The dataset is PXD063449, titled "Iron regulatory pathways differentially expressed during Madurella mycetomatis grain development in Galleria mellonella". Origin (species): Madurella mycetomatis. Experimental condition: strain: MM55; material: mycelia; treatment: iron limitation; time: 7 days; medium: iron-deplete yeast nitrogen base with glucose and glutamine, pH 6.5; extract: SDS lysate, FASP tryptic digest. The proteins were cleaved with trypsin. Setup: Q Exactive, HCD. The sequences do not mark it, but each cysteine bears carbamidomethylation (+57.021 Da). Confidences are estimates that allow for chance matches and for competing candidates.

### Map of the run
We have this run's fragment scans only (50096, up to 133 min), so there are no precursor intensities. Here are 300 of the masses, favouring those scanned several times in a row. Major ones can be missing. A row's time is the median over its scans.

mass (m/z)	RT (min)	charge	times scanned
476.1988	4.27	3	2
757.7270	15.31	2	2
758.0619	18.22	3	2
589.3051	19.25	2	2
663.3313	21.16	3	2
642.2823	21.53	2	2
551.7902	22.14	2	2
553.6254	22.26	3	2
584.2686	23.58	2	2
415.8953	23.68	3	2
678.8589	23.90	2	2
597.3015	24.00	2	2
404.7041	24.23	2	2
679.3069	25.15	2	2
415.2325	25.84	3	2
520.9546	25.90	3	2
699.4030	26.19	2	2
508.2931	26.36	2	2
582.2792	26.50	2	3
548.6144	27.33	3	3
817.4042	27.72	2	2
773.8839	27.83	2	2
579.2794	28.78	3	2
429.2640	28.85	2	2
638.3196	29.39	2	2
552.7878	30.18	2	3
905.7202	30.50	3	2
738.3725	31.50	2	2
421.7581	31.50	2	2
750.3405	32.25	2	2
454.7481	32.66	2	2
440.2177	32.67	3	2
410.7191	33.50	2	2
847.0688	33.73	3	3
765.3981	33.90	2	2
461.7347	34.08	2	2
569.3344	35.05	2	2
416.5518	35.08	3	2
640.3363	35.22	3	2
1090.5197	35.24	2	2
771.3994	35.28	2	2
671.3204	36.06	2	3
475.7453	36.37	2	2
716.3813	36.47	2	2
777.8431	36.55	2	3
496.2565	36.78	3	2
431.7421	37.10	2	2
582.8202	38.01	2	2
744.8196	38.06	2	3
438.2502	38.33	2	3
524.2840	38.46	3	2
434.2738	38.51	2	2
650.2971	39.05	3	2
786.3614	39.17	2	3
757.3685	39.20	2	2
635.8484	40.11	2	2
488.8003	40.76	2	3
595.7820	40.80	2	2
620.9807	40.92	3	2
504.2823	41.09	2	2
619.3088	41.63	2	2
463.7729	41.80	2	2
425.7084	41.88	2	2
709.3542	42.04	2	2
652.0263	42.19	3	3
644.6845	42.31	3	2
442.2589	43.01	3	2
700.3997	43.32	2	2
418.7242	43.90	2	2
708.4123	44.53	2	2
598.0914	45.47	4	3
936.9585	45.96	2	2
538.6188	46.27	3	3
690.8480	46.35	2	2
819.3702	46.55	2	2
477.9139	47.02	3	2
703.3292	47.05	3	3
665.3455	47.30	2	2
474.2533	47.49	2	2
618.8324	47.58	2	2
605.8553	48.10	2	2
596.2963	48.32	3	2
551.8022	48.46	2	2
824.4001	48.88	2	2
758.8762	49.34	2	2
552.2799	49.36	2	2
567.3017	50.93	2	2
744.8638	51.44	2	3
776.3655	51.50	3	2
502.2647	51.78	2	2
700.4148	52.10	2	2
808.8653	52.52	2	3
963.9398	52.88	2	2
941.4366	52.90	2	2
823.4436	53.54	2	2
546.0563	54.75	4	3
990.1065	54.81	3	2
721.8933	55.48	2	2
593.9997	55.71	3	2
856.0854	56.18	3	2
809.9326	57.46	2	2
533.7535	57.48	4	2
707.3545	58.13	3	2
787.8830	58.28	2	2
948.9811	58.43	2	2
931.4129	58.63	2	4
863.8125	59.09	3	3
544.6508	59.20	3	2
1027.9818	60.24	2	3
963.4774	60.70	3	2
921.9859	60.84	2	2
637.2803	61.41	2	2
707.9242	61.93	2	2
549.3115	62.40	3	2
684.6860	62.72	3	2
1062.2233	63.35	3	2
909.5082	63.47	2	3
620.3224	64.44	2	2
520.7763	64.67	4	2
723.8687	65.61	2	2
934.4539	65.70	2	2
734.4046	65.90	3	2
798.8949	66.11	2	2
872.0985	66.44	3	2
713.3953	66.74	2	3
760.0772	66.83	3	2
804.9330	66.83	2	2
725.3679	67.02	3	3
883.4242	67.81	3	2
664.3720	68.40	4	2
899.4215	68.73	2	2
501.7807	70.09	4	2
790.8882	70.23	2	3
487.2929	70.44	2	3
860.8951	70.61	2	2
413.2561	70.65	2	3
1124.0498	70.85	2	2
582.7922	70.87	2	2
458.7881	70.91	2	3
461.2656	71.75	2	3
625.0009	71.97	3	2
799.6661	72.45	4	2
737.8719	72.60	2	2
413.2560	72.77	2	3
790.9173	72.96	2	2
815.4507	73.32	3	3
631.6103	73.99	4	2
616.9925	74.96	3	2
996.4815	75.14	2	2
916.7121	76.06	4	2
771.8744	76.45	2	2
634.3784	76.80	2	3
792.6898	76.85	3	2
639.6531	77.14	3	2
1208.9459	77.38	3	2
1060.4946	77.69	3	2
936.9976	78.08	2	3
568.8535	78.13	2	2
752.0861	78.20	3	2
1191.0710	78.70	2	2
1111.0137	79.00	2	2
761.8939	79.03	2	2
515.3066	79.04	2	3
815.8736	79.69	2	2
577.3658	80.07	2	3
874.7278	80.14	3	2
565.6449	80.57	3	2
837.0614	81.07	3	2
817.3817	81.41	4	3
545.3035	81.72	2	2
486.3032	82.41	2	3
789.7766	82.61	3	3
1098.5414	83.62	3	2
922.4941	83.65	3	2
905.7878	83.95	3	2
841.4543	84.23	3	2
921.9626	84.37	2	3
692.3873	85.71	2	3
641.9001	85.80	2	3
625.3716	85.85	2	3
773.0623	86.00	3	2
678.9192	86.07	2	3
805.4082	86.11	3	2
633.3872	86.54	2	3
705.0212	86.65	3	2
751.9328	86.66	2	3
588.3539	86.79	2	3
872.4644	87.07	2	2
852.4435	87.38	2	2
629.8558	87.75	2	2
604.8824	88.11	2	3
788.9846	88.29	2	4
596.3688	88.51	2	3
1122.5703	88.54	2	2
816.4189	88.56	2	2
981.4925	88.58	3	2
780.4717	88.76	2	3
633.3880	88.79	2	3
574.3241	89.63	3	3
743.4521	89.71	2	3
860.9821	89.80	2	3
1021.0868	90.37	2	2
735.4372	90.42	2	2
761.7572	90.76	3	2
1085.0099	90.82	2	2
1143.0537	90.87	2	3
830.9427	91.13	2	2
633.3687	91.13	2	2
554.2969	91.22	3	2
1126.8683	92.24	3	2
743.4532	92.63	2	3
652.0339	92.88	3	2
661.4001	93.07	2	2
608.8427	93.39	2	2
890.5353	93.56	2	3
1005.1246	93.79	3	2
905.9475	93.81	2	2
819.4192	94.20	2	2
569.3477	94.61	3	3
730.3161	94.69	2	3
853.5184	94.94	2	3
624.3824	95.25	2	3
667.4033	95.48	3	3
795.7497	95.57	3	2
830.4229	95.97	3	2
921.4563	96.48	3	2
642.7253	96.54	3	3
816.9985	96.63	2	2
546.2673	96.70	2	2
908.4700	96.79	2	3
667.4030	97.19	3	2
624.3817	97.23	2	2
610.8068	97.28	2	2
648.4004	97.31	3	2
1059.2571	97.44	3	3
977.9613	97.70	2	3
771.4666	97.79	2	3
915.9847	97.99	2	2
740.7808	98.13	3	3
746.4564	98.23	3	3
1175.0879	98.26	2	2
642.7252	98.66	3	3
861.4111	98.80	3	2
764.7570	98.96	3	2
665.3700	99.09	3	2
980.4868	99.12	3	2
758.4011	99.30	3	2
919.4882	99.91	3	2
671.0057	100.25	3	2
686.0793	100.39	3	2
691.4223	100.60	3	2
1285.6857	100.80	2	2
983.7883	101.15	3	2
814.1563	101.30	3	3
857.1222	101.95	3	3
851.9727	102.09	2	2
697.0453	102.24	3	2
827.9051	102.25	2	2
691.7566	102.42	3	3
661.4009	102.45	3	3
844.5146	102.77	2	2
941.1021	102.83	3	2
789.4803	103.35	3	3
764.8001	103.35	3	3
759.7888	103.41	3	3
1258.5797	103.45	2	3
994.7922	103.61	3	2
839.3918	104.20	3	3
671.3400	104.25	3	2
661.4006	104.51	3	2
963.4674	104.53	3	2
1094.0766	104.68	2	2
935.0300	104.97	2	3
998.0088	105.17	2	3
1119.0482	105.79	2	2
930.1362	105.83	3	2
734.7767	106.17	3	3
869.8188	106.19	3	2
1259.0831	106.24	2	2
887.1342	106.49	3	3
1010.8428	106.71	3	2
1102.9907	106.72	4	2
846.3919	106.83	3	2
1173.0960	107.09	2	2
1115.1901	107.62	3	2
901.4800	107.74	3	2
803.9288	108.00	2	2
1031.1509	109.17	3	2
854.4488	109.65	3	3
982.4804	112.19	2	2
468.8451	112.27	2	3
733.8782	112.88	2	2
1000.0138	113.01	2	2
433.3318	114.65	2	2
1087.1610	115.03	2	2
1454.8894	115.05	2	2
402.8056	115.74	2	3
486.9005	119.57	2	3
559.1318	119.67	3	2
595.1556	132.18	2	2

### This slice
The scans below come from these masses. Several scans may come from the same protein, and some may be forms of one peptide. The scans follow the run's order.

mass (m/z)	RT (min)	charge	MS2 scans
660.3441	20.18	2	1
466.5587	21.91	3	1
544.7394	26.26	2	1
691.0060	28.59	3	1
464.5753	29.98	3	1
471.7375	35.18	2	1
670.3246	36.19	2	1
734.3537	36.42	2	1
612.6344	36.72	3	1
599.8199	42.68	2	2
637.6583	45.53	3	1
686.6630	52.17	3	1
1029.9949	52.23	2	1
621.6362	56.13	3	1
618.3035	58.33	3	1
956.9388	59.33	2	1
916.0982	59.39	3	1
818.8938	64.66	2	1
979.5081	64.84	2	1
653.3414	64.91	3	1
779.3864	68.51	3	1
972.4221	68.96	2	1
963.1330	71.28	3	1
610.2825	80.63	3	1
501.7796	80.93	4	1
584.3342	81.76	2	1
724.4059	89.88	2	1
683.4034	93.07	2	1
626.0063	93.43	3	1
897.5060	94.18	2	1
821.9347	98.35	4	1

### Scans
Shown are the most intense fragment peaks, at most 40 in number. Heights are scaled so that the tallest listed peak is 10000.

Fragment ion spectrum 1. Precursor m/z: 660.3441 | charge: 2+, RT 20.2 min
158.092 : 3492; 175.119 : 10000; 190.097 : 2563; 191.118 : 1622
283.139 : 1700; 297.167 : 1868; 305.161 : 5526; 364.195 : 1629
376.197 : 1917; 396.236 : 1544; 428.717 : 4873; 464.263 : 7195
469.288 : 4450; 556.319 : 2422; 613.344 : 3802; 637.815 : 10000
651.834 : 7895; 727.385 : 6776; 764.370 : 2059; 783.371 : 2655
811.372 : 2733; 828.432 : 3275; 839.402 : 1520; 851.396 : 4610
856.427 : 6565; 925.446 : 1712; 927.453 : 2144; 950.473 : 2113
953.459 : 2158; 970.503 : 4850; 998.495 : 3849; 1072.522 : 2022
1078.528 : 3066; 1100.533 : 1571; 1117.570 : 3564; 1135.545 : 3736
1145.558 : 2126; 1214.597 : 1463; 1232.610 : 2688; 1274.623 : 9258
Peak annotations: none made
Peptide call: unassigned

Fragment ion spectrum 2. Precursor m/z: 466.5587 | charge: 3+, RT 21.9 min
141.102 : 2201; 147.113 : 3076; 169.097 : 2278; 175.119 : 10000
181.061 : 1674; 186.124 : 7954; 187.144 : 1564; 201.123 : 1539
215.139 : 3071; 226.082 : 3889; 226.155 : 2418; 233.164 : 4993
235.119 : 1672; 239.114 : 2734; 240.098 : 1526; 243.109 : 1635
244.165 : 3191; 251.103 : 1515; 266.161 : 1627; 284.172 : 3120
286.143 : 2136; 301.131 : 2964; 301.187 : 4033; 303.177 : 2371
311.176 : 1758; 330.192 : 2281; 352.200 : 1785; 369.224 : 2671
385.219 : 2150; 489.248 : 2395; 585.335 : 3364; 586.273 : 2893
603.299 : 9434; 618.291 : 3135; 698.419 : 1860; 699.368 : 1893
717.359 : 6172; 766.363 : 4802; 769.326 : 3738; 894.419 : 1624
Peak annotations:
175.119,y(1)
369.224,y(3)
769.326,b(7)
352.200,y(3)-NH3
Peptide call: RGPPMDDYPPPR
Confidence: very likely

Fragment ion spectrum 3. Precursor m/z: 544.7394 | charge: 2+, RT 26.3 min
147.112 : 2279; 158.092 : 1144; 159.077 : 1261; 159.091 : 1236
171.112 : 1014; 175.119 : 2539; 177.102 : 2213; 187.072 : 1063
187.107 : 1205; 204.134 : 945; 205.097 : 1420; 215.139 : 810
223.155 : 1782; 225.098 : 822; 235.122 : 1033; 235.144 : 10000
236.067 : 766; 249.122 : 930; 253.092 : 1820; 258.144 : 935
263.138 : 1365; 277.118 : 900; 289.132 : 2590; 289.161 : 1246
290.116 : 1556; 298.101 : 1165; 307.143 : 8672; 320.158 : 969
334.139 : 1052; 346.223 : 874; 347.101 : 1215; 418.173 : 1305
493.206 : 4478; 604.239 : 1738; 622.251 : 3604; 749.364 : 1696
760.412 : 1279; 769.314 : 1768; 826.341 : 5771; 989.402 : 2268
Peak annotations:
147.112,y(1)
307.143,y(2)
493.206,y(4)
622.251,y(5)
769.314,y(6)
826.341,y(7)
989.402,y(8)
263.138,b(2)
320.158,b(3)
289.132,y(2)-H2O
290.116,y(2)-NH3
418.173,y(3)-H2O
604.239,y(5)-H2O
235.144,a(2)
159.077,internal EG-CO
177.102,internal GF-CO
187.072,internal EG
205.097,internal GF
249.122,internal FE-CO
277.118,internal FE
334.139,internal GFE
347.101,internal GEC
Peptide call: VYGFEGECK
Confidence: near certain

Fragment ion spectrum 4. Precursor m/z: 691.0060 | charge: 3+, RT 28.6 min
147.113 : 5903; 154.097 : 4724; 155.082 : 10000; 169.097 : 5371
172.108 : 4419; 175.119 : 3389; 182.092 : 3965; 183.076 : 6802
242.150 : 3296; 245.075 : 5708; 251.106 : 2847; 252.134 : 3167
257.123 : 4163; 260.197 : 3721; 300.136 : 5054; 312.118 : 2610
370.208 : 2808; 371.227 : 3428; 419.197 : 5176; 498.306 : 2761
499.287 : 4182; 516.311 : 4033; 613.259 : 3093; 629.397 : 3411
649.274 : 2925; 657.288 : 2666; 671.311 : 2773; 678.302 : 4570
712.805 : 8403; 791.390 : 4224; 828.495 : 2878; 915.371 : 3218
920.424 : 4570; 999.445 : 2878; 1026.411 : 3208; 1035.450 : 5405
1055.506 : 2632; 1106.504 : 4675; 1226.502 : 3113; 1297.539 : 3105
Peak annotations:
147.113,y(1)
260.197,y(2)
516.311,y(4)
629.397,y(5)
828.495,y(7)
371.227,y(3)-NH3
498.306,y(4)-H2O
499.287,y(4)-NH3
182.092,b(2)-H2O
183.076,b(2)-NH3
312.118,b(3)-NH3
1026.411,b(9)-NH3
1226.502,b(11)-NH3
613.259,b(11)-H2O 2+
1297.539,b(12)-NH3
649.274,b(12)-NH3 2+
712.805,b(13)-H2O 2+
172.108,a(2)
242.150,internal QI
245.075,internal ED
257.123,internal QQ
370.208,internal QIQ
Peptide call: QAEDEANREAEAQIQQIK
Confidence: very likely

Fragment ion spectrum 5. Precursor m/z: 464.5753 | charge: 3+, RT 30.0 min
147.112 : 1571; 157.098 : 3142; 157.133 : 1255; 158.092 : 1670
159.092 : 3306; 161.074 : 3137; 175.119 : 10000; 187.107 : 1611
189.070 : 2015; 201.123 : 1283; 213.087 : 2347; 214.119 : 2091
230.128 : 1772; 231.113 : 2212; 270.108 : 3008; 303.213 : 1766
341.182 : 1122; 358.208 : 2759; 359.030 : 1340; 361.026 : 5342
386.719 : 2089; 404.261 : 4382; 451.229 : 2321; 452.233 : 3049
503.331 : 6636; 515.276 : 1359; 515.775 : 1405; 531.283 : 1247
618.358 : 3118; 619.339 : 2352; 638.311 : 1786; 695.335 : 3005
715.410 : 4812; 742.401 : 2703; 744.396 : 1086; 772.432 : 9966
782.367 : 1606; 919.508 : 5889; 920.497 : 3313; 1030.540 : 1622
Peak annotations:
175.119,y(1)
303.213,y(2)
404.261,y(3)
503.331,y(4)
618.358,y(5)
715.410,y(6)
358.208,y(6) 2+
772.432,y(7)
386.719,y(7) 2+
919.508,y(8)
157.098,b(2)
214.119,b(3)
158.092,y(1)-NH3
1030.540,y(9)-NH3
515.276,y(9)-H2O 2+
515.775,y(9)-NH3 2+
161.074,internal GM-CO
189.070,internal GM
201.123,internal VT
213.087,internal PD
270.108,internal GPD
Peptide call: GVGMQFGPDVTKR
Confidence: near certain

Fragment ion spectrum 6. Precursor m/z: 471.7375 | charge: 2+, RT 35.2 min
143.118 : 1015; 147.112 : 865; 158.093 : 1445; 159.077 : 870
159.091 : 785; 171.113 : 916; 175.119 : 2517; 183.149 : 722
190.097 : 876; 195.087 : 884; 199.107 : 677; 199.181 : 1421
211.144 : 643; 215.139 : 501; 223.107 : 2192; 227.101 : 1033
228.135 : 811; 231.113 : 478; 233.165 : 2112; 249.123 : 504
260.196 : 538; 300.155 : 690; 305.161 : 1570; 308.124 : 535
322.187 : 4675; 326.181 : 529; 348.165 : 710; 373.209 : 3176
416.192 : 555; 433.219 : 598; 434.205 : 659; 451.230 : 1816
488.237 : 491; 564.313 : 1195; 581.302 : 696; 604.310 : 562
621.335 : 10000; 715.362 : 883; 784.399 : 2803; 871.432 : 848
Peak annotations:
175.119,y(1)
322.187,y(2)
451.230,y(3)
564.313,y(4)
621.335,y(5)
784.399,y(6)
871.432,y(7)
159.077,b(2)
158.093,y(1)-NH3
305.161,y(2)-NH3
433.219,y(3)-H2O
434.205,y(3)-NH3
604.310,y(5)-NH3
143.118,internal GI-CO
171.113,internal GI
300.155,internal GIE
308.124,internal SYG
Peptide call: ASYGIEFR
Confidence: near certain

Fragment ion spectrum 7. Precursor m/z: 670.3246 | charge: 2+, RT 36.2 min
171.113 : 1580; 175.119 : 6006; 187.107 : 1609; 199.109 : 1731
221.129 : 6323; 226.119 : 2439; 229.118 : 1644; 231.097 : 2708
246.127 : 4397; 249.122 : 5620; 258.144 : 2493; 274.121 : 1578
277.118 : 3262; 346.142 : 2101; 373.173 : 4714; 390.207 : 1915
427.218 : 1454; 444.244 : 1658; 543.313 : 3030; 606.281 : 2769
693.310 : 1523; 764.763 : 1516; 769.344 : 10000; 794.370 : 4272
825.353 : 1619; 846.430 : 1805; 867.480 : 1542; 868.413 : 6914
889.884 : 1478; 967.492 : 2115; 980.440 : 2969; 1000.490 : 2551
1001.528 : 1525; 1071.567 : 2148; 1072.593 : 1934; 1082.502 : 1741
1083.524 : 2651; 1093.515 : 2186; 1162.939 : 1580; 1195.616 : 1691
Peak annotations:
175.119,y(1)
390.207,y(3)
606.281,y(5)
769.344,y(6)
868.413,y(7)
967.492,y(8)
1082.502,y(9)
258.144,b(3)
373.173,b(4)
Peptide call: SGLDVVYSETNR
Confidence: near certain

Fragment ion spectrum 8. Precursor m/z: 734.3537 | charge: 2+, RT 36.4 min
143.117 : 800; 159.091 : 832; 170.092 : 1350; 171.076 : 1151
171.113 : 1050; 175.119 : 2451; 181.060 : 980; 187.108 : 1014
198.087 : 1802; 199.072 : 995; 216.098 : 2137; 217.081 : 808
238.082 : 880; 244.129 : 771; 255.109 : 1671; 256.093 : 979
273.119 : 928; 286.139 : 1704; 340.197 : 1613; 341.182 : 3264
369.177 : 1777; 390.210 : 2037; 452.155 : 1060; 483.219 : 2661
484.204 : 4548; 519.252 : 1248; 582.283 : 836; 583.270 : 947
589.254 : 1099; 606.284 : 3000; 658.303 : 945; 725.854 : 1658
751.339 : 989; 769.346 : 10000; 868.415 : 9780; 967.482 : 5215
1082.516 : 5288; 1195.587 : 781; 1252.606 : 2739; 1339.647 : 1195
Relative to scan 7, the neutral mass is about 128.06 Da heavier. Recurring here: scan 7's y(1), y(3), y(5), y(6), y(7), y(8) and y(9).
Peak annotations:
175.119,y(1)
390.210,y(3)
519.252,y(4)
606.284,y(5)
769.346,y(6)
868.415,y(7)
967.482,y(8)
1082.516,y(9)
1195.587,y(10)
1252.606,y(11)
1339.647,y(12)
216.098,b(2)
273.119,b(3)
589.254,y(5)-NH3
751.339,y(6)-H2O
198.087,b(2)-H2O
199.072,b(2)-NH3
255.109,b(3)-H2O
256.093,b(3)-NH3
369.177,b(4)-NH3
483.219,b(5)-H2O
484.204,b(5)-NH3
582.283,b(6)-H2O
583.270,b(6)-NH3
143.117,internal GL-CO
171.113,internal GL
217.081,internal SE
286.139,internal GLD
Peptide call: QSGLDVVYSETNR
Confidence: near certain

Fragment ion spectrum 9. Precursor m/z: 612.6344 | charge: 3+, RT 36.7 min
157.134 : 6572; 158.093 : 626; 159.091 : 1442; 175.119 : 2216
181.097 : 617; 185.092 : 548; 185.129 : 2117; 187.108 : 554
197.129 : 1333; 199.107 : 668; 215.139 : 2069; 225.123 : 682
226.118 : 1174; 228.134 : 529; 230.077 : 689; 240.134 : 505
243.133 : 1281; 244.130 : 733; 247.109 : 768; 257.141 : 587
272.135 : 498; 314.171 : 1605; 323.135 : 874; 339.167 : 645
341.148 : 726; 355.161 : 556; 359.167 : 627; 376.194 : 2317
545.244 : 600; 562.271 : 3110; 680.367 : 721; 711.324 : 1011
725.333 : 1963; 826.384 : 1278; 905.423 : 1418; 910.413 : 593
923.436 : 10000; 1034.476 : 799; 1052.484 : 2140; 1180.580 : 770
Peak annotations:
175.119,y(1)
376.194,y(3)
562.271,y(4)
725.333,y(5)
826.384,y(6)
923.436,y(7)
1052.484,y(8)
1180.580,y(9)
185.129,b(2)
314.171,b(3)
158.093,y(1)-NH3
272.135,y(2)-NH3
359.167,y(3)-NH3
545.244,y(4)-NH3
905.423,y(7)-H2O
1034.476,y(8)-H2O
157.134,a(2)
181.097,internal PT-H2O
199.107,internal PT
215.139,internal IE-CO
225.123,internal IE-H2O
228.134,internal LN
230.077,internal ND
243.133,internal IE
244.130,internal DK
159.091,W immonium
Peptide call: AIELNDKEPTYWSNR
Confidence: near certain

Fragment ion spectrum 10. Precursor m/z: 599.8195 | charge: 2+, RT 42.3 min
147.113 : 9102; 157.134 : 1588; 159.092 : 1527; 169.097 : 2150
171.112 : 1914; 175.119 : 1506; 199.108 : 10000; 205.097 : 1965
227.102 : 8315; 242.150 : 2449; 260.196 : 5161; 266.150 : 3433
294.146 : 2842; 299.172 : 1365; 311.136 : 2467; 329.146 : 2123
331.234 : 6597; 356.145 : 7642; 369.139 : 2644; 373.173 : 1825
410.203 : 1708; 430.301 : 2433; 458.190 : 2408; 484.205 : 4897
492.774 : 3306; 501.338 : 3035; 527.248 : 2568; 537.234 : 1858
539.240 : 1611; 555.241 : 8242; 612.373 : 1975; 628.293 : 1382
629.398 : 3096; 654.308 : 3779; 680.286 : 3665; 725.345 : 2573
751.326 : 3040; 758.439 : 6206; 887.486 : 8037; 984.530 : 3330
Peak annotations:
147.113,y(1)
260.196,y(2)
331.234,y(3)
430.301,y(4)
501.338,y(5)
629.398,y(6)
758.439,y(7)
887.486,y(8)
984.530,y(9)
492.774,y(9) 2+
612.373,y(6)-NH3
294.146,b(3)-H2O
680.286,b(6)-H2O
751.326,b(7)-H2O
171.112,internal AV
199.108,internal TP
227.102,internal PE
242.150,internal AVA
299.172,internal QAV
311.136,internal EQA-H2O
329.146,internal EQA
356.145,internal PEE
458.190,internal EEQA
484.205,internal PEEQ
555.241,internal PEEQA
654.308,internal PEEQAV
Peptide call: (+42.01)-ATPEEQAVALK
Confidence: near certain

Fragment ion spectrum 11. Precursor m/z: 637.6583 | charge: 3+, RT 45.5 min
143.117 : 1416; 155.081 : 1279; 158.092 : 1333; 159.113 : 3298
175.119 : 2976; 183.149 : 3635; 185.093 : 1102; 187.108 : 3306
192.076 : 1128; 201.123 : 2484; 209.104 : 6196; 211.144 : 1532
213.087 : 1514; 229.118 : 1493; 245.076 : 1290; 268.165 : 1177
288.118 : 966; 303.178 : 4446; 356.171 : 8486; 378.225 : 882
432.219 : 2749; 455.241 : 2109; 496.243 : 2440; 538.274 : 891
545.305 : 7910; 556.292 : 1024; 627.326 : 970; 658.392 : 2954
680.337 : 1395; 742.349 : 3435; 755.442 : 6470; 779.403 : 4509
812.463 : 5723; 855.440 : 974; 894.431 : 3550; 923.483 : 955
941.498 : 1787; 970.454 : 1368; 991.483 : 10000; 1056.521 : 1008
Peak annotations:
175.119,y(1)
303.178,y(2)
432.219,y(3)
545.305,y(4)
658.392,y(5)
755.442,y(6)
378.225,y(6) 2+
812.463,y(7)
941.498,y(8)
1056.521,y(9)
209.104,b(2)
356.171,b(3)
455.241,b(4)
556.292,b(5)
627.326,b(6)
742.349,b(7)
855.440,b(8)
970.454,b(9)
158.092,y(1)-NH3
538.274,b(5)-H2O
155.081,internal GP
183.149,internal PI-CO
201.123,internal VT
211.144,internal PI
229.118,internal DL
245.076,internal DE
268.165,internal GPI
288.118,internal TAD
Peptide call: AHFVTADLDEGPIIEQR
Confidence: near certain

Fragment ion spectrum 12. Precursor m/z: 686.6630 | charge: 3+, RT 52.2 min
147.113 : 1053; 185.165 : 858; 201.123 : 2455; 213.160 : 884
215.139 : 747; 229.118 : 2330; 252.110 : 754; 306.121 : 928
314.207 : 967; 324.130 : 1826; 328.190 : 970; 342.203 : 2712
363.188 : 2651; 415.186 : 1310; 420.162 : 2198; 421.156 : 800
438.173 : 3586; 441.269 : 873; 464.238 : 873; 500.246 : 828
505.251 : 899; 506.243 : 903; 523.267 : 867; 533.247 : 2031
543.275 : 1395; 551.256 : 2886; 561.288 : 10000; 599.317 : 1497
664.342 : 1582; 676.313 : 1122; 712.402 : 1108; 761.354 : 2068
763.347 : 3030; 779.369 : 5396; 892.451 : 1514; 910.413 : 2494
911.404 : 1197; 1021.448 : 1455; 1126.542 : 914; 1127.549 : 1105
Peak annotations:
147.113,y(1)
363.188,y(3)
464.238,y(4)
561.288,y(5)
676.313,y(6)
763.347,y(7)
910.413,y(8)
324.130,b(3)
438.173,b(4)
551.256,b(5)
664.342,b(6)
779.369,b(7)
892.451,b(8)
543.275,y(5)-H2O
1021.448,y(9)-NH3
306.121,b(3)-H2O
420.162,b(4)-H2O
533.247,b(5)-H2O
761.354,b(7)-H2O
201.123,internal LD-CO
229.118,internal LD
252.110,internal HN
342.203,internal ILD
415.186,internal PTSE
Peptide call: EGHNILDLQQFSDPTSEK
Confidence: near certain

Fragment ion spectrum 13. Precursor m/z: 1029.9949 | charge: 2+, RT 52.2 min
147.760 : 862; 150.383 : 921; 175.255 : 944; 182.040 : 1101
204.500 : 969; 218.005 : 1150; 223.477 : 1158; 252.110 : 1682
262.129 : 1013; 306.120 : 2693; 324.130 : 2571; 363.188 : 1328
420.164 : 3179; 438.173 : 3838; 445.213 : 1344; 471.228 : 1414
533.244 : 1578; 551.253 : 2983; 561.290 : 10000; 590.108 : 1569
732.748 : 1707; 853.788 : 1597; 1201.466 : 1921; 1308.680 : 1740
Peak annotations:
363.188,y(3)
561.290,y(5)
324.130,b(3)
438.173,b(4)
551.253,b(5)
306.120,b(3)-H2O
420.164,b(4)-H2O
533.244,b(5)-H2O
252.110,internal HN
Peptide call: EGHNILDLQQFSDPTSEK selected as M+1
Confidence: very likely

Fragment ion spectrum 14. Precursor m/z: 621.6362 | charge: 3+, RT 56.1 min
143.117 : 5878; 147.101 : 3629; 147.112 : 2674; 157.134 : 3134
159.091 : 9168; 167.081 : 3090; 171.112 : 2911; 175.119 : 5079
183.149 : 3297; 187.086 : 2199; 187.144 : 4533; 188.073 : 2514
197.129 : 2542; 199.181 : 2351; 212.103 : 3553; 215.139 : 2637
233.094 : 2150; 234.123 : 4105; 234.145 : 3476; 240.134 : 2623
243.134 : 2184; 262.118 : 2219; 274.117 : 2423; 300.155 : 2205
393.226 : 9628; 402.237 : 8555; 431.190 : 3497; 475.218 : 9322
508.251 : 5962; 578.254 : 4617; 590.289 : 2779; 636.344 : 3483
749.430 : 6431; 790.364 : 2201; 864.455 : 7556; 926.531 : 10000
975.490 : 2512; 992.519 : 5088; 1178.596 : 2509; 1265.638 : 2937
Peak annotations:
175.119,y(1)
393.226,y(3)
508.251,y(4)
636.344,y(5)
749.430,y(6)
864.455,y(7)
992.519,y(8)
1178.596,y(9)
1265.638,y(10)
171.112,b(2)
975.490,y(8)-NH3
143.117,a(2)
212.103,internal PN
274.117,internal SW
159.091,W immonium
Peptide call: GLPNDTSWQDLKDFAR
Confidence: near certain

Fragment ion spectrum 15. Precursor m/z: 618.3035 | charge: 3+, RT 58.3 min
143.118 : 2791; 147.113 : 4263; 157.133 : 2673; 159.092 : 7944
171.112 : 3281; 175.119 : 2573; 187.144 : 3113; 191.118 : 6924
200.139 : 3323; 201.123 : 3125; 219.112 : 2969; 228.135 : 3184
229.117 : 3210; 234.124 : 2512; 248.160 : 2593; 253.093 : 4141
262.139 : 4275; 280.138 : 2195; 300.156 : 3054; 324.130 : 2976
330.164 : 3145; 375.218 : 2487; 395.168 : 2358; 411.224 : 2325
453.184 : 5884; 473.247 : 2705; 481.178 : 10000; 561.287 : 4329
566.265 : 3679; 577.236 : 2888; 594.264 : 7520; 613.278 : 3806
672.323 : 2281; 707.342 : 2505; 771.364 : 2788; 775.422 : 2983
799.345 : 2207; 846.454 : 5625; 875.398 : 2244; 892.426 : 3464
Peak annotations:
147.113,y(1)
248.160,y(2)
411.224,y(3)
672.323,y(5)
219.112,b(2)
613.278,b(6)
799.345,b(7)
191.118,a(2)
280.138,internal AAH
324.130,internal AHD
395.168,internal AAHD
159.092,W immonium
Peptide call: AFAAHDWPTAINFYTK
Confidence: very likely

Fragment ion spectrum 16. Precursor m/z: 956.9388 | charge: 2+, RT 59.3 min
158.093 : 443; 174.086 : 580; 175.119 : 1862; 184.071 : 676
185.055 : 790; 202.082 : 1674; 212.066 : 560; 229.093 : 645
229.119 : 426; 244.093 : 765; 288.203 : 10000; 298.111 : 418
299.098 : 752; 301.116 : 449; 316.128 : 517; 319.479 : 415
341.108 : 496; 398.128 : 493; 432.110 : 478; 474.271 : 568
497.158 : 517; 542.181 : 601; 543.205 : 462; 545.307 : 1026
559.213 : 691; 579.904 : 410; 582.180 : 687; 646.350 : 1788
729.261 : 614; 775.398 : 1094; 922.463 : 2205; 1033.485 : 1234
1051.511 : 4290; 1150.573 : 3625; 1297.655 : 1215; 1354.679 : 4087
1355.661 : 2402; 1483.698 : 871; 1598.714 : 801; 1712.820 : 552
Peak annotations:
175.119,y(1)
288.203,y(2)
474.271,y(4)
545.307,y(5)
646.350,y(6)
775.398,y(7)
922.463,y(8)
1051.511,y(9)
1150.573,y(10)
1297.655,y(11)
1354.679,y(12)
1483.698,y(13)
202.082,b(2)
316.128,b(3)
559.213,b(5)
158.093,y(1)-NH3
1033.485,y(9)-H2O
184.071,b(2)-H2O
185.055,b(2)-NH3
298.111,b(3)-H2O
299.098,b(3)-NH3
542.181,b(5)-NH3
174.086,a(2)
229.093,internal NN
229.119,internal VE
244.093,internal NE
301.116,internal NEG
Peptide call: NSNNEGFVEFETAADLR
Confidence: near certain

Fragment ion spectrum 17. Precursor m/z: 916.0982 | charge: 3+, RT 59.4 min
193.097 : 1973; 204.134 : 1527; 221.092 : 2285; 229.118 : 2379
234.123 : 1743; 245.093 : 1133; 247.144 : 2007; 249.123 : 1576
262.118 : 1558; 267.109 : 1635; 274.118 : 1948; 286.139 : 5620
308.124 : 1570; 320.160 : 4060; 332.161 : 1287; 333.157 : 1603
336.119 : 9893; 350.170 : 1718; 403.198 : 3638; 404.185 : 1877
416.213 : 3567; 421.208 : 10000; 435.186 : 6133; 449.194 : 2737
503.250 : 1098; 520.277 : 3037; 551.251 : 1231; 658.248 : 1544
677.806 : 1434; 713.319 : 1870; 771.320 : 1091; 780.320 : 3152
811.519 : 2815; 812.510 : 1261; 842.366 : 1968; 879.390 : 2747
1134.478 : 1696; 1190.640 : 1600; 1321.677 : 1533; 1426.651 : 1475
Peak annotations:
811.519,y(7)
1190.640,y(10)
1321.677,y(11)
267.109,b(2)
658.248,b(5)
771.320,b(6)
842.366,b(7)
1134.478,b(9)
Peptide call: HEFDELAYEYQMTYDIRPVAQK
Confidence: very likely

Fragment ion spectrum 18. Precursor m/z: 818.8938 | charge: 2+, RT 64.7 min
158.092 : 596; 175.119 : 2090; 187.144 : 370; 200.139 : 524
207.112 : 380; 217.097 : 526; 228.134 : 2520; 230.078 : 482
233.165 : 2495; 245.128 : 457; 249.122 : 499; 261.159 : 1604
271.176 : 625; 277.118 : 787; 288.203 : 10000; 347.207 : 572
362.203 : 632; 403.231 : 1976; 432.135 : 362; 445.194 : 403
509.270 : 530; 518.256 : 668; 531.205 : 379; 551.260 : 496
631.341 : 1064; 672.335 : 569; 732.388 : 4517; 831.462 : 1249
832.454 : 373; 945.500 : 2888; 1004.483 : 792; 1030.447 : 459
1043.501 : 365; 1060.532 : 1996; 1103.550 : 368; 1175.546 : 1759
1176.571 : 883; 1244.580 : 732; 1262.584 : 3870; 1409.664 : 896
Peak annotations:
175.119,y(1)
288.203,y(2)
403.231,y(3)
518.256,y(4)
631.341,y(5)
732.388,y(6)
831.462,y(7)
945.500,y(8)
1060.532,y(9)
1175.546,y(10)
1262.584,y(11)
1409.664,y(12)
228.134,b(3)
158.092,y(1)-NH3
271.176,y(2)-NH3
1043.501,y(9)-NH3
1244.580,y(11)-H2O
200.139,a(3)
230.078,internal DN
233.165,internal LF-CO
261.159,internal LF
432.135,internal SDDN
445.194,internal TLDD
Peptide call: GGLFSDDNVTLDDIR
Confidence: near certain

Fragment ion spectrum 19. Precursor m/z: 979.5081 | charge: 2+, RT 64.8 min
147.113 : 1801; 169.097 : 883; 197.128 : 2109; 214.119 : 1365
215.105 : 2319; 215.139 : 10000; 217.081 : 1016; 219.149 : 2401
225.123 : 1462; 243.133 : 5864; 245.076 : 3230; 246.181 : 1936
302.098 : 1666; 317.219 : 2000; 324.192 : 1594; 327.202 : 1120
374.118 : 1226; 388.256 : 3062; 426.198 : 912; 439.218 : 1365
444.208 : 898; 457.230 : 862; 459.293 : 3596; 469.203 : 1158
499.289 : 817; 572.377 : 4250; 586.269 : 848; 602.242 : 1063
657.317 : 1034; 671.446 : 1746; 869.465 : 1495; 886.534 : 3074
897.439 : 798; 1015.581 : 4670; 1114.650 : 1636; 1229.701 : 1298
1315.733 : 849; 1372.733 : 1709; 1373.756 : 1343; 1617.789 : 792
Peak annotations:
147.113,y(1)
246.181,y(2)
317.219,y(3)
388.256,y(4)
459.293,y(5)
572.377,y(6)
671.446,y(7)
886.534,y(9)
1015.581,y(10)
1114.650,y(11)
1315.733,y(13)
1372.733,y(14)
243.133,b(2)
457.230,b(4)
586.269,b(5)
499.289,y(10)-H2O 2+
225.123,b(2)-H2O
324.192,b(3)-H2O
439.218,b(4)-H2O
215.139,a(2)
214.119,internal NV
215.105,internal VD
217.081,internal ES
245.076,internal DE
302.098,internal DEG
327.202,internal LAAA
444.208,internal VESQ
Peptide call: ELVDEGSNVESQVLAAAVK
Confidence: near certain

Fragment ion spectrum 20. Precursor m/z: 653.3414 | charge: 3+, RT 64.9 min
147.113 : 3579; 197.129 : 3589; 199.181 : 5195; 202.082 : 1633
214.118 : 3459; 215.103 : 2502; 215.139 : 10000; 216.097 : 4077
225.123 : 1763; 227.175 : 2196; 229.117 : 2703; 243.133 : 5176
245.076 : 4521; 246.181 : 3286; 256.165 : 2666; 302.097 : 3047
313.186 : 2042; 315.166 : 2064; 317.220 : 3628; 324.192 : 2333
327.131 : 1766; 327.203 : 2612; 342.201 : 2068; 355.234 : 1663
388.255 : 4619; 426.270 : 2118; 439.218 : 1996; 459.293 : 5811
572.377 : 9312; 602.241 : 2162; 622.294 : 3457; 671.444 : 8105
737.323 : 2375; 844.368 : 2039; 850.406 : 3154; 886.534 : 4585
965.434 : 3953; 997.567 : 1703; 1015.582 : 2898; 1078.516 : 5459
The same neutral mass as scan 19, at another charge and at about the same time. The peaks in common include scan 19's y(2), y(3), y(4), y(5), y(6), y(7), y(9) and y(10).
Peak annotations:
147.113,y(1)
246.181,y(2)
317.220,y(3)
388.255,y(4)
459.293,y(5)
572.377,y(6)
671.444,y(7)
886.534,y(9)
1015.582,y(10)
243.133,b(2)
342.201,b(3)
844.368,b(8)
997.567,y(10)-H2O
225.123,b(2)-H2O
324.192,b(3)-H2O
439.218,b(4)-H2O
215.139,a(2)
202.082,internal SN
214.118,internal NV
215.103,internal VD
216.097,internal SQ
229.117,internal VE
245.076,internal DE
256.165,internal LAA
302.097,internal DEG
313.186,internal AAAV
315.166,internal SQV
327.203,internal LAAA
355.234,internal VLAA
Peptide call: ELVDEGSNVESQVLAAAVK
Confidence: near certain
Probable co-eluting peptide: ILLDLDENFGR [z=2] - b(2) 227.175, y(5) 622.294, y(6) 737.323, y(7) 850.406, y(8) 965.434, y(9) 1078.516

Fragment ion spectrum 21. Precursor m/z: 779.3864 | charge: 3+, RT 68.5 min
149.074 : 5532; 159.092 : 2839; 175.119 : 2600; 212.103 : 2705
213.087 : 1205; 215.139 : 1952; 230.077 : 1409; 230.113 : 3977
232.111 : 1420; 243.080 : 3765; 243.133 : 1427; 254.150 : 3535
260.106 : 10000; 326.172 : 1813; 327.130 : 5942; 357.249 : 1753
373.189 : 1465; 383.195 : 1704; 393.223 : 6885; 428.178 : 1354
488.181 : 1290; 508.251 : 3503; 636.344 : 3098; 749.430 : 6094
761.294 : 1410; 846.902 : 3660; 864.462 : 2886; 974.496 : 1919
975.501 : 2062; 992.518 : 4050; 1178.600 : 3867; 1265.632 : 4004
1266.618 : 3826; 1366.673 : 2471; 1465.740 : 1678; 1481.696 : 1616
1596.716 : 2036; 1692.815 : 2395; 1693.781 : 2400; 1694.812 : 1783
Relative to scan 14, this peptide measures about 473.25 Da heavier. The peaks in common include scan 14's y(3), y(4), y(5), y(6), y(7), y(8), y(9) and y(10).
Peak annotations:
175.119,y(1)
393.223,y(3)
508.251,y(4)
636.344,y(5)
749.430,y(6)
864.462,y(7)
992.518,y(8)
1178.600,y(9)
1265.632,y(10)
1366.673,y(11)
1481.696,y(12)
1692.815,y(14)
846.902,y(14) 2+
260.106,b(2)
373.189,b(3)
974.496,y(8)-H2O
975.501,y(8)-NH3
243.080,b(2)-NH3
232.111,a(2)
212.103,internal PN
215.139,internal IT
230.077,internal ND
327.130,internal PND
428.178,internal PNDT
159.092,W immonium
Peptide call: MQITGLPNDTSWQDLKDFAR
Confidence: near certain

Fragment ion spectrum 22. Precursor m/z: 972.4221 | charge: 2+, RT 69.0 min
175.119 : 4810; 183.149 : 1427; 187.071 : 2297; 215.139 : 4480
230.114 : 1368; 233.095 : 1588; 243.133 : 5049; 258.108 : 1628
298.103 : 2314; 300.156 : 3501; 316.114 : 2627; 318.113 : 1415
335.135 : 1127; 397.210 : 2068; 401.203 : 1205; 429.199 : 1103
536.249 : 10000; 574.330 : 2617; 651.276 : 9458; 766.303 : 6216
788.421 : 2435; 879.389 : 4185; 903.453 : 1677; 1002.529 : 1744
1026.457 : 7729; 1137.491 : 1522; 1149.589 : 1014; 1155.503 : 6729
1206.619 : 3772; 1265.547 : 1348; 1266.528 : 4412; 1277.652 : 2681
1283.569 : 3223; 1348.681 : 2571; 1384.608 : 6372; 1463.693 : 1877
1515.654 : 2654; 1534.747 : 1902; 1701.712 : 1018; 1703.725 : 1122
Peak annotations:
175.119,y(1)
536.249,y(4)
651.276,y(5)
766.303,y(6)
879.389,y(7)
1026.457,y(8)
1155.503,y(9)
1283.569,y(10)
1384.608,y(11)
1515.654,y(12)
1701.712,y(14)
243.133,b(2)
300.156,b(3)
429.199,b(4)
1137.491,y(9)-H2O
1265.547,y(10)-H2O
1266.528,y(10)-NH3
215.139,a(2)
401.203,a(4)
187.071,internal EG
230.114,internal TQ
233.095,internal MT
258.108,internal QE
298.103,internal EGE-H2O
316.114,internal EGE
318.113,internal GEM
Peptide call: LEGEMTQEFIDDMTER
Confidence: near certain

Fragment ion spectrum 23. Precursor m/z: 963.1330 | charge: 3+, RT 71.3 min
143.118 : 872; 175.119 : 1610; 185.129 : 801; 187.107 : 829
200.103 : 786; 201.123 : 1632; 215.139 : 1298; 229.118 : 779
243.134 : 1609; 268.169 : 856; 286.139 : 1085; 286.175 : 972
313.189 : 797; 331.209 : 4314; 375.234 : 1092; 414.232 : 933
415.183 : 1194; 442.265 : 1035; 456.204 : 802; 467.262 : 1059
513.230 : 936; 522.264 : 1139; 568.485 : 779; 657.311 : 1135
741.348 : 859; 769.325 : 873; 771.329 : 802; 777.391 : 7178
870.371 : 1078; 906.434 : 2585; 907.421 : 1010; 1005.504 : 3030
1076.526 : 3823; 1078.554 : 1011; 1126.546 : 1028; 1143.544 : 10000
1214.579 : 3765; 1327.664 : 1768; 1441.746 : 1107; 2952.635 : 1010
Peak annotations:
175.119,y(1)
331.209,y(3)
777.391,y(7)
906.434,y(8)
1005.504,y(9)
243.134,b(2)
657.311,b(6)
215.139,a(2)
286.139,internal EVG
415.183,internal EVGE
513.230,internal PSAAEG
Peptide call: IEVGEEPSAAEGLDVDSIAVEPAYDGVR
Confidence: very likely

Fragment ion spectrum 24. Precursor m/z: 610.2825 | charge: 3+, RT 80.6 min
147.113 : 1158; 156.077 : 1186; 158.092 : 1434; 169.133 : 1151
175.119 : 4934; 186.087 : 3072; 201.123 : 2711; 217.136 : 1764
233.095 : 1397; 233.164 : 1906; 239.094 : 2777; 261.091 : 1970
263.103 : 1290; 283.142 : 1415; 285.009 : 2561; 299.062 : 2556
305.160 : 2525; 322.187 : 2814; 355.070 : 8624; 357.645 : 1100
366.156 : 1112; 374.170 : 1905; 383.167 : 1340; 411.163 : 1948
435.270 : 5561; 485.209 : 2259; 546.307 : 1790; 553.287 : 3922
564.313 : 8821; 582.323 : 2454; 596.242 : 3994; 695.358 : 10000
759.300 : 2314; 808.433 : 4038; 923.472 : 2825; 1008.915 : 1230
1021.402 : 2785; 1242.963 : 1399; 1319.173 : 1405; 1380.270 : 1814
Peak annotations:
175.119,y(1)
322.187,y(2)
435.270,y(3)
564.313,y(4)
695.358,y(5)
808.433,y(6)
923.472,y(7)
411.163,b(4)
596.242,b(6)
759.300,b(7)
1021.402,b(9)
158.092,y(1)-NH3
305.160,y(2)-NH3
546.307,y(4)-H2O
383.167,a(4)
186.087,internal GQ
233.095,internal ME-CO
261.091,internal ME
263.103,internal FD
Peptide call: GDTHGQYFDLMELFR
Confidence: near certain

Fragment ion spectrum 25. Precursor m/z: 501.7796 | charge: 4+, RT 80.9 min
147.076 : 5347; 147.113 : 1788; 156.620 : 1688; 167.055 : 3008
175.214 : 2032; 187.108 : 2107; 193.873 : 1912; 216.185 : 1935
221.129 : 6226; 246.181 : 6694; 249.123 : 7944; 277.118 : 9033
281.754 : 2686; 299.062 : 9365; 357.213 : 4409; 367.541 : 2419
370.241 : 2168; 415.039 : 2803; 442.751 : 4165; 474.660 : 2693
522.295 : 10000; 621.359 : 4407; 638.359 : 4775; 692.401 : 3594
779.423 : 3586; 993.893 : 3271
Peak annotations:
147.113,y(1)
246.181,y(2)
522.295,y(4)
621.359,y(5)
692.401,y(6)
779.423,y(7)
442.751,b(8) 2+
357.213,y(3)-H2O
638.359,b(6)-H2O
Peptide call: KGQDKVIDDLLSAVFEVK
Confidence: very likely

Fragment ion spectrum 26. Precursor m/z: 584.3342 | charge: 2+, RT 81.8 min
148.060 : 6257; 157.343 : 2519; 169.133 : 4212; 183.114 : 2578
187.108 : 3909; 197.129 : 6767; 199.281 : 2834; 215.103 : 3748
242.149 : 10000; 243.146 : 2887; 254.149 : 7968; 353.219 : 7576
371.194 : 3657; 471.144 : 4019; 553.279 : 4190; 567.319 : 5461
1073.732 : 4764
Peak annotations: none made
Peptide call: no confident match

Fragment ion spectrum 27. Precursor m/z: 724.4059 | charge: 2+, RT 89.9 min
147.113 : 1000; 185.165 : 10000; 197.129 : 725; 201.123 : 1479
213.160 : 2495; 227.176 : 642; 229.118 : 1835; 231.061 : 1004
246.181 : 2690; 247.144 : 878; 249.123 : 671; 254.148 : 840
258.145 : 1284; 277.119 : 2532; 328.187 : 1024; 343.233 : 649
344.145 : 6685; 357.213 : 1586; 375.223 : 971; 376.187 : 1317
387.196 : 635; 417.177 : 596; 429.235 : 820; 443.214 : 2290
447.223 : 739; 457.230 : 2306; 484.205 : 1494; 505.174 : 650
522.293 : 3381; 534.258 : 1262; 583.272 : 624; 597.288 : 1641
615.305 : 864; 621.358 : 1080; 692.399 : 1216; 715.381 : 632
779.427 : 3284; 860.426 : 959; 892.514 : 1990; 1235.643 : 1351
Compared with scan 25, the neutral mass is about 556.29 Da lighter. Recurring here: that scan's y(1), y(2), y(4), y(5), y(6) and y(7).
Peak annotations:
147.113,y(1)
246.181,y(2)
375.223,y(3)
522.293,y(4)
621.358,y(5)
692.399,y(6)
779.427,y(7)
892.514,y(8)
1235.643,y(11)
213.160,b(2)
328.187,b(3)
443.214,b(4)
357.213,y(3)-H2O
185.165,a(2)
201.123,internal LS
227.176,internal LL
229.118,internal ID
231.061,internal DD
247.144,internal VF
249.123,internal FE-CO
258.145,internal SAV
277.119,internal FE
344.145,internal IDD
376.187,internal VFE
429.235,internal DLLS
447.223,internal AVFE
457.230,internal IDDL
Peptide call: VIDDLLSAVFEVK
Confidence: near certain

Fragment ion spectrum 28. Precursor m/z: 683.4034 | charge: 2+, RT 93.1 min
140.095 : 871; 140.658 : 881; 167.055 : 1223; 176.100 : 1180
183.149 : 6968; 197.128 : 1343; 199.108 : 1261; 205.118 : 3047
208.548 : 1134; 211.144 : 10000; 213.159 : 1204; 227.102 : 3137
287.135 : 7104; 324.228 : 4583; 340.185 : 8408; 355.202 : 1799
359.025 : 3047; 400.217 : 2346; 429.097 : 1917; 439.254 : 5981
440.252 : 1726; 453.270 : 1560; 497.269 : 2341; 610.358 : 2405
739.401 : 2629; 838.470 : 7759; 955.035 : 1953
Peak annotations:
205.118,y(2)
287.135,b(3)
400.217,b(4)
497.269,b(5)
610.358,b(6)
739.401,b(7)
838.470,b(8)
324.228,internal LPI
340.185,internal PIE
439.254,internal PIEV
453.270,internal LPIE
Peptide call: TGQLPIEVPLIVS
Confidence: near certain

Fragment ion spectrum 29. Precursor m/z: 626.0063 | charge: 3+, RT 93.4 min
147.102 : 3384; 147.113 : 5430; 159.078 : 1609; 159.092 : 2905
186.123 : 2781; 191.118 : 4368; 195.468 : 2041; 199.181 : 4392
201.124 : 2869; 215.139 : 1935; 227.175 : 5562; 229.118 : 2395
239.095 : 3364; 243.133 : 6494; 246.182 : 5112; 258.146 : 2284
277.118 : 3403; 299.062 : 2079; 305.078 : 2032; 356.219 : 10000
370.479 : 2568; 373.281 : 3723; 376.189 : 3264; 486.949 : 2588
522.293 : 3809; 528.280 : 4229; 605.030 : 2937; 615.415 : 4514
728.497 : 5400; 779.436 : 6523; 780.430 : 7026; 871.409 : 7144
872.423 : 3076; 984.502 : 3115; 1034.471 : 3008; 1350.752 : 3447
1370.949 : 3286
Against scan 25, this peptide measures about 128.09 Da lighter. Shared peaks include that scan's y(1), y(2), y(4) and y(7).
Peak annotations:
147.113,y(1)
246.182,y(2)
522.293,y(4)
779.436,y(7)
528.280,b(5)
984.502,b(9)
258.146,internal SAV
376.189,internal VFE
Peptide call: GQDKVIDDLLSAVFEVK
Confidence: very likely

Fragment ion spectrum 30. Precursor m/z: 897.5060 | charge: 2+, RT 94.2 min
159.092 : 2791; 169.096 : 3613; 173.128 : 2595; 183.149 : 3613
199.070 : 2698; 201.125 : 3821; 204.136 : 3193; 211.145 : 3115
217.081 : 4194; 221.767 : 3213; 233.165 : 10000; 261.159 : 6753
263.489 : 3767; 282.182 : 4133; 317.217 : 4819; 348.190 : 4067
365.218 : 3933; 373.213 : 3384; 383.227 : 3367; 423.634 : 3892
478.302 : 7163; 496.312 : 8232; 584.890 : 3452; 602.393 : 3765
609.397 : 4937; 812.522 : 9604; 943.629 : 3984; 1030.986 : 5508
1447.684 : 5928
Peak annotations:
204.136,y(2)
317.217,y(3)
602.393,y(6)
812.522,y(8)
261.159,b(2)
348.190,b(3)
233.165,a(2)
282.182,internal ALP
383.227,internal PLAT
496.312,internal PLATL
609.397,internal PLATLI
Peptide call: LFSESFSALPLATLIGK
Confidence: very likely

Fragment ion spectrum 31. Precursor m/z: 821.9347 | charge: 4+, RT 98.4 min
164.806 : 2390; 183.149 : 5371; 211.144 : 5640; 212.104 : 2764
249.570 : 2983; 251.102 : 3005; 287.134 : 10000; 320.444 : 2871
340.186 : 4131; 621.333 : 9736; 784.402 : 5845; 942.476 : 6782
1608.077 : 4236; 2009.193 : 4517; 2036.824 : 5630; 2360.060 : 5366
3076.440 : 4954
Peak annotations:
621.333,y(5)
784.402,y(6)
942.476,y(8)
287.134,b(3)
340.186,internal PIE
Peptide call: TGQLPIEVPLIVSNHPDFAQLAASYGIEFR selected as M+2
Confidence: toss-up

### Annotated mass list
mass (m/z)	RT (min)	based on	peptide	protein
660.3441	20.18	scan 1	unassigned	-
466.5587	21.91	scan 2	RGPPMDDYPPPR	Pre-mRNA-splicing factor srp2 (A0A175WDF9)
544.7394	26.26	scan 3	VYGFEGECK	Serine/threonine-protein phosphatase (A0A175W409)
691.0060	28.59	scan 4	QAEDEANREAEAQIQQIK	V-type proton ATPase subunit G (A0A175WCQ5)
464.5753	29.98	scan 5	GVGMQFGPDVTKR	Serine/threonine-protein phosphatase (A0A175W409)
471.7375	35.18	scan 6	ASYGIEFR	Formyltetrahydrofolate deformylase (A0A175W9U7)
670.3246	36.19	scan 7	SGLDVVYSETNR	Pre-mRNA-splicing factor srp2 (A0A175WDF9)
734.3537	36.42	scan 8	QSGLDVVYSETNR	Pre-mRNA-splicing factor srp2 (A0A175WDF9)
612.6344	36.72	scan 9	AIELNDKEPTYWSNR	Serine/threonine-protein phosphatase (A0A175W409)
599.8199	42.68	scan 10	(+42.01)-ATPEEQAVALK	Serine/threonine-protein phosphatase (A0A175W409)
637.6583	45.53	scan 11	AHFVTADLDEGPIIEQR	Formyltetrahydrofolate deformylase (A0A175W9U7)
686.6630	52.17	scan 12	EGHNILDLQQFSDPTSEK	Formyltetrahydrofolate deformylase (A0A175W9U7)
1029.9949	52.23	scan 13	EGHNILDLQQFSDPTSEK selected as M+1	Formyltetrahydrofolate deformylase (A0A175W9U7)
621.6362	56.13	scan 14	GLPNDTSWQDLKDFAR	Pre-mRNA-splicing factor srp2 (A0A175WDF9)
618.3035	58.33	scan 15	AFAAHDWPTAINFYTK	Serine/threonine-protein phosphatase (A0A175W409)
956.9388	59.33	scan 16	NSNNEGFVEFETAADLR	Pre-mRNA-splicing factor srp2 (A0A175WDF9)
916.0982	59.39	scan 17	HEFDELAYEYQMTYDIRPVAQK	Formyltetrahydrofolate deformylase (A0A175W9U7)
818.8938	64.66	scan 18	GGLFSDDNVTLDDIR	Serine/threonine-protein phosphatase (A0A175W409)
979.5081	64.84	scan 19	ELVDEGSNVESQVLAAAVK	Formyltetrahydrofolate deformylase (A0A175W9U7)
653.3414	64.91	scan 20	ELVDEGSNVESQVLAAAVK	Formyltetrahydrofolate deformylase (A0A175W9U7)
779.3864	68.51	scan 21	MQITGLPNDTSWQDLKDFAR	Pre-mRNA-splicing factor srp2 (A0A175WDF9)
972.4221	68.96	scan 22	LEGEMTQEFIDDMTER	Serine/threonine-protein phosphatase (A0A175W409)
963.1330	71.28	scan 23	IEVGEEPSAAEGLDVDSIAVEPAYDGVR	Serine/threonine-protein phosphatase (A0A175W409)
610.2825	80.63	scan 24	GDTHGQYFDLMELFR	Serine/threonine-protein phosphatase (A0A175W409)
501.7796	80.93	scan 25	KGQDKVIDDLLSAVFEVK	V-type proton ATPase subunit G (A0A175WCQ5)
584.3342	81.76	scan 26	unassigned	-
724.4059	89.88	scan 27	VIDDLLSAVFEVK	V-type proton ATPase subunit G (A0A175WCQ5)
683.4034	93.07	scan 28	TGQLPIEVPLIVS	Formyltetrahydrofolate deformylase (A0A175W9U7)
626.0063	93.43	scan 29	GQDKVIDDLLSAVFEVK	V-type proton ATPase subunit G (A0A175WCQ5)
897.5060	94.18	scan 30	LFSESFSALPLATLIGK	Serine/threonine-protein phosphatase (A0A175W409)
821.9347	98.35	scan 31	TGQLPIEVPLIVSNHPDFAQLAASYGIEFR selected as M+2 (uncertain)	Formyltetrahydrofolate deformylase (A0A175W9U7), if the peptide is right

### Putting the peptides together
- Scans 2, 7, 8, 14, 16 and 21: 6 peptides of Pre-mRNA-splicing factor srp2 (MMYC01_202753, A0A175WDF9). These scans cover residues 104-153 and 247-258 of its 311 residues.
- Scans 3, 5, 9, 10, 15, 18, 22, 23, 24 and 30: 10 peptides of Serine/threonine-protein phosphatase (MMYC01_203487, A0A175W409). These scans cover residues 2-12, 18-48, 132-175, 219-233, 290-298, 308-324, 331-345 and 381-393 of its 478 residues.
- Scans 4, 25, 27 and 29: 4 peptides of V-type proton ATPase subunit G (MMYC01_203890, A0A175WCQ5). These scans cover residues 91-108 and 113-130 of its 135 residues.
- Scans 6, 11, 12, 13, 17, 19, 20 and 28: 6 peptides of Formyltetrahydrofolate deformylase (MMYC01_203335, A0A175W9U7). These scans cover residues 28-45, 65-86, 109-121, 131-138, 219-235 and 247-265 of its 282 residues. Scan 31 may belong here too.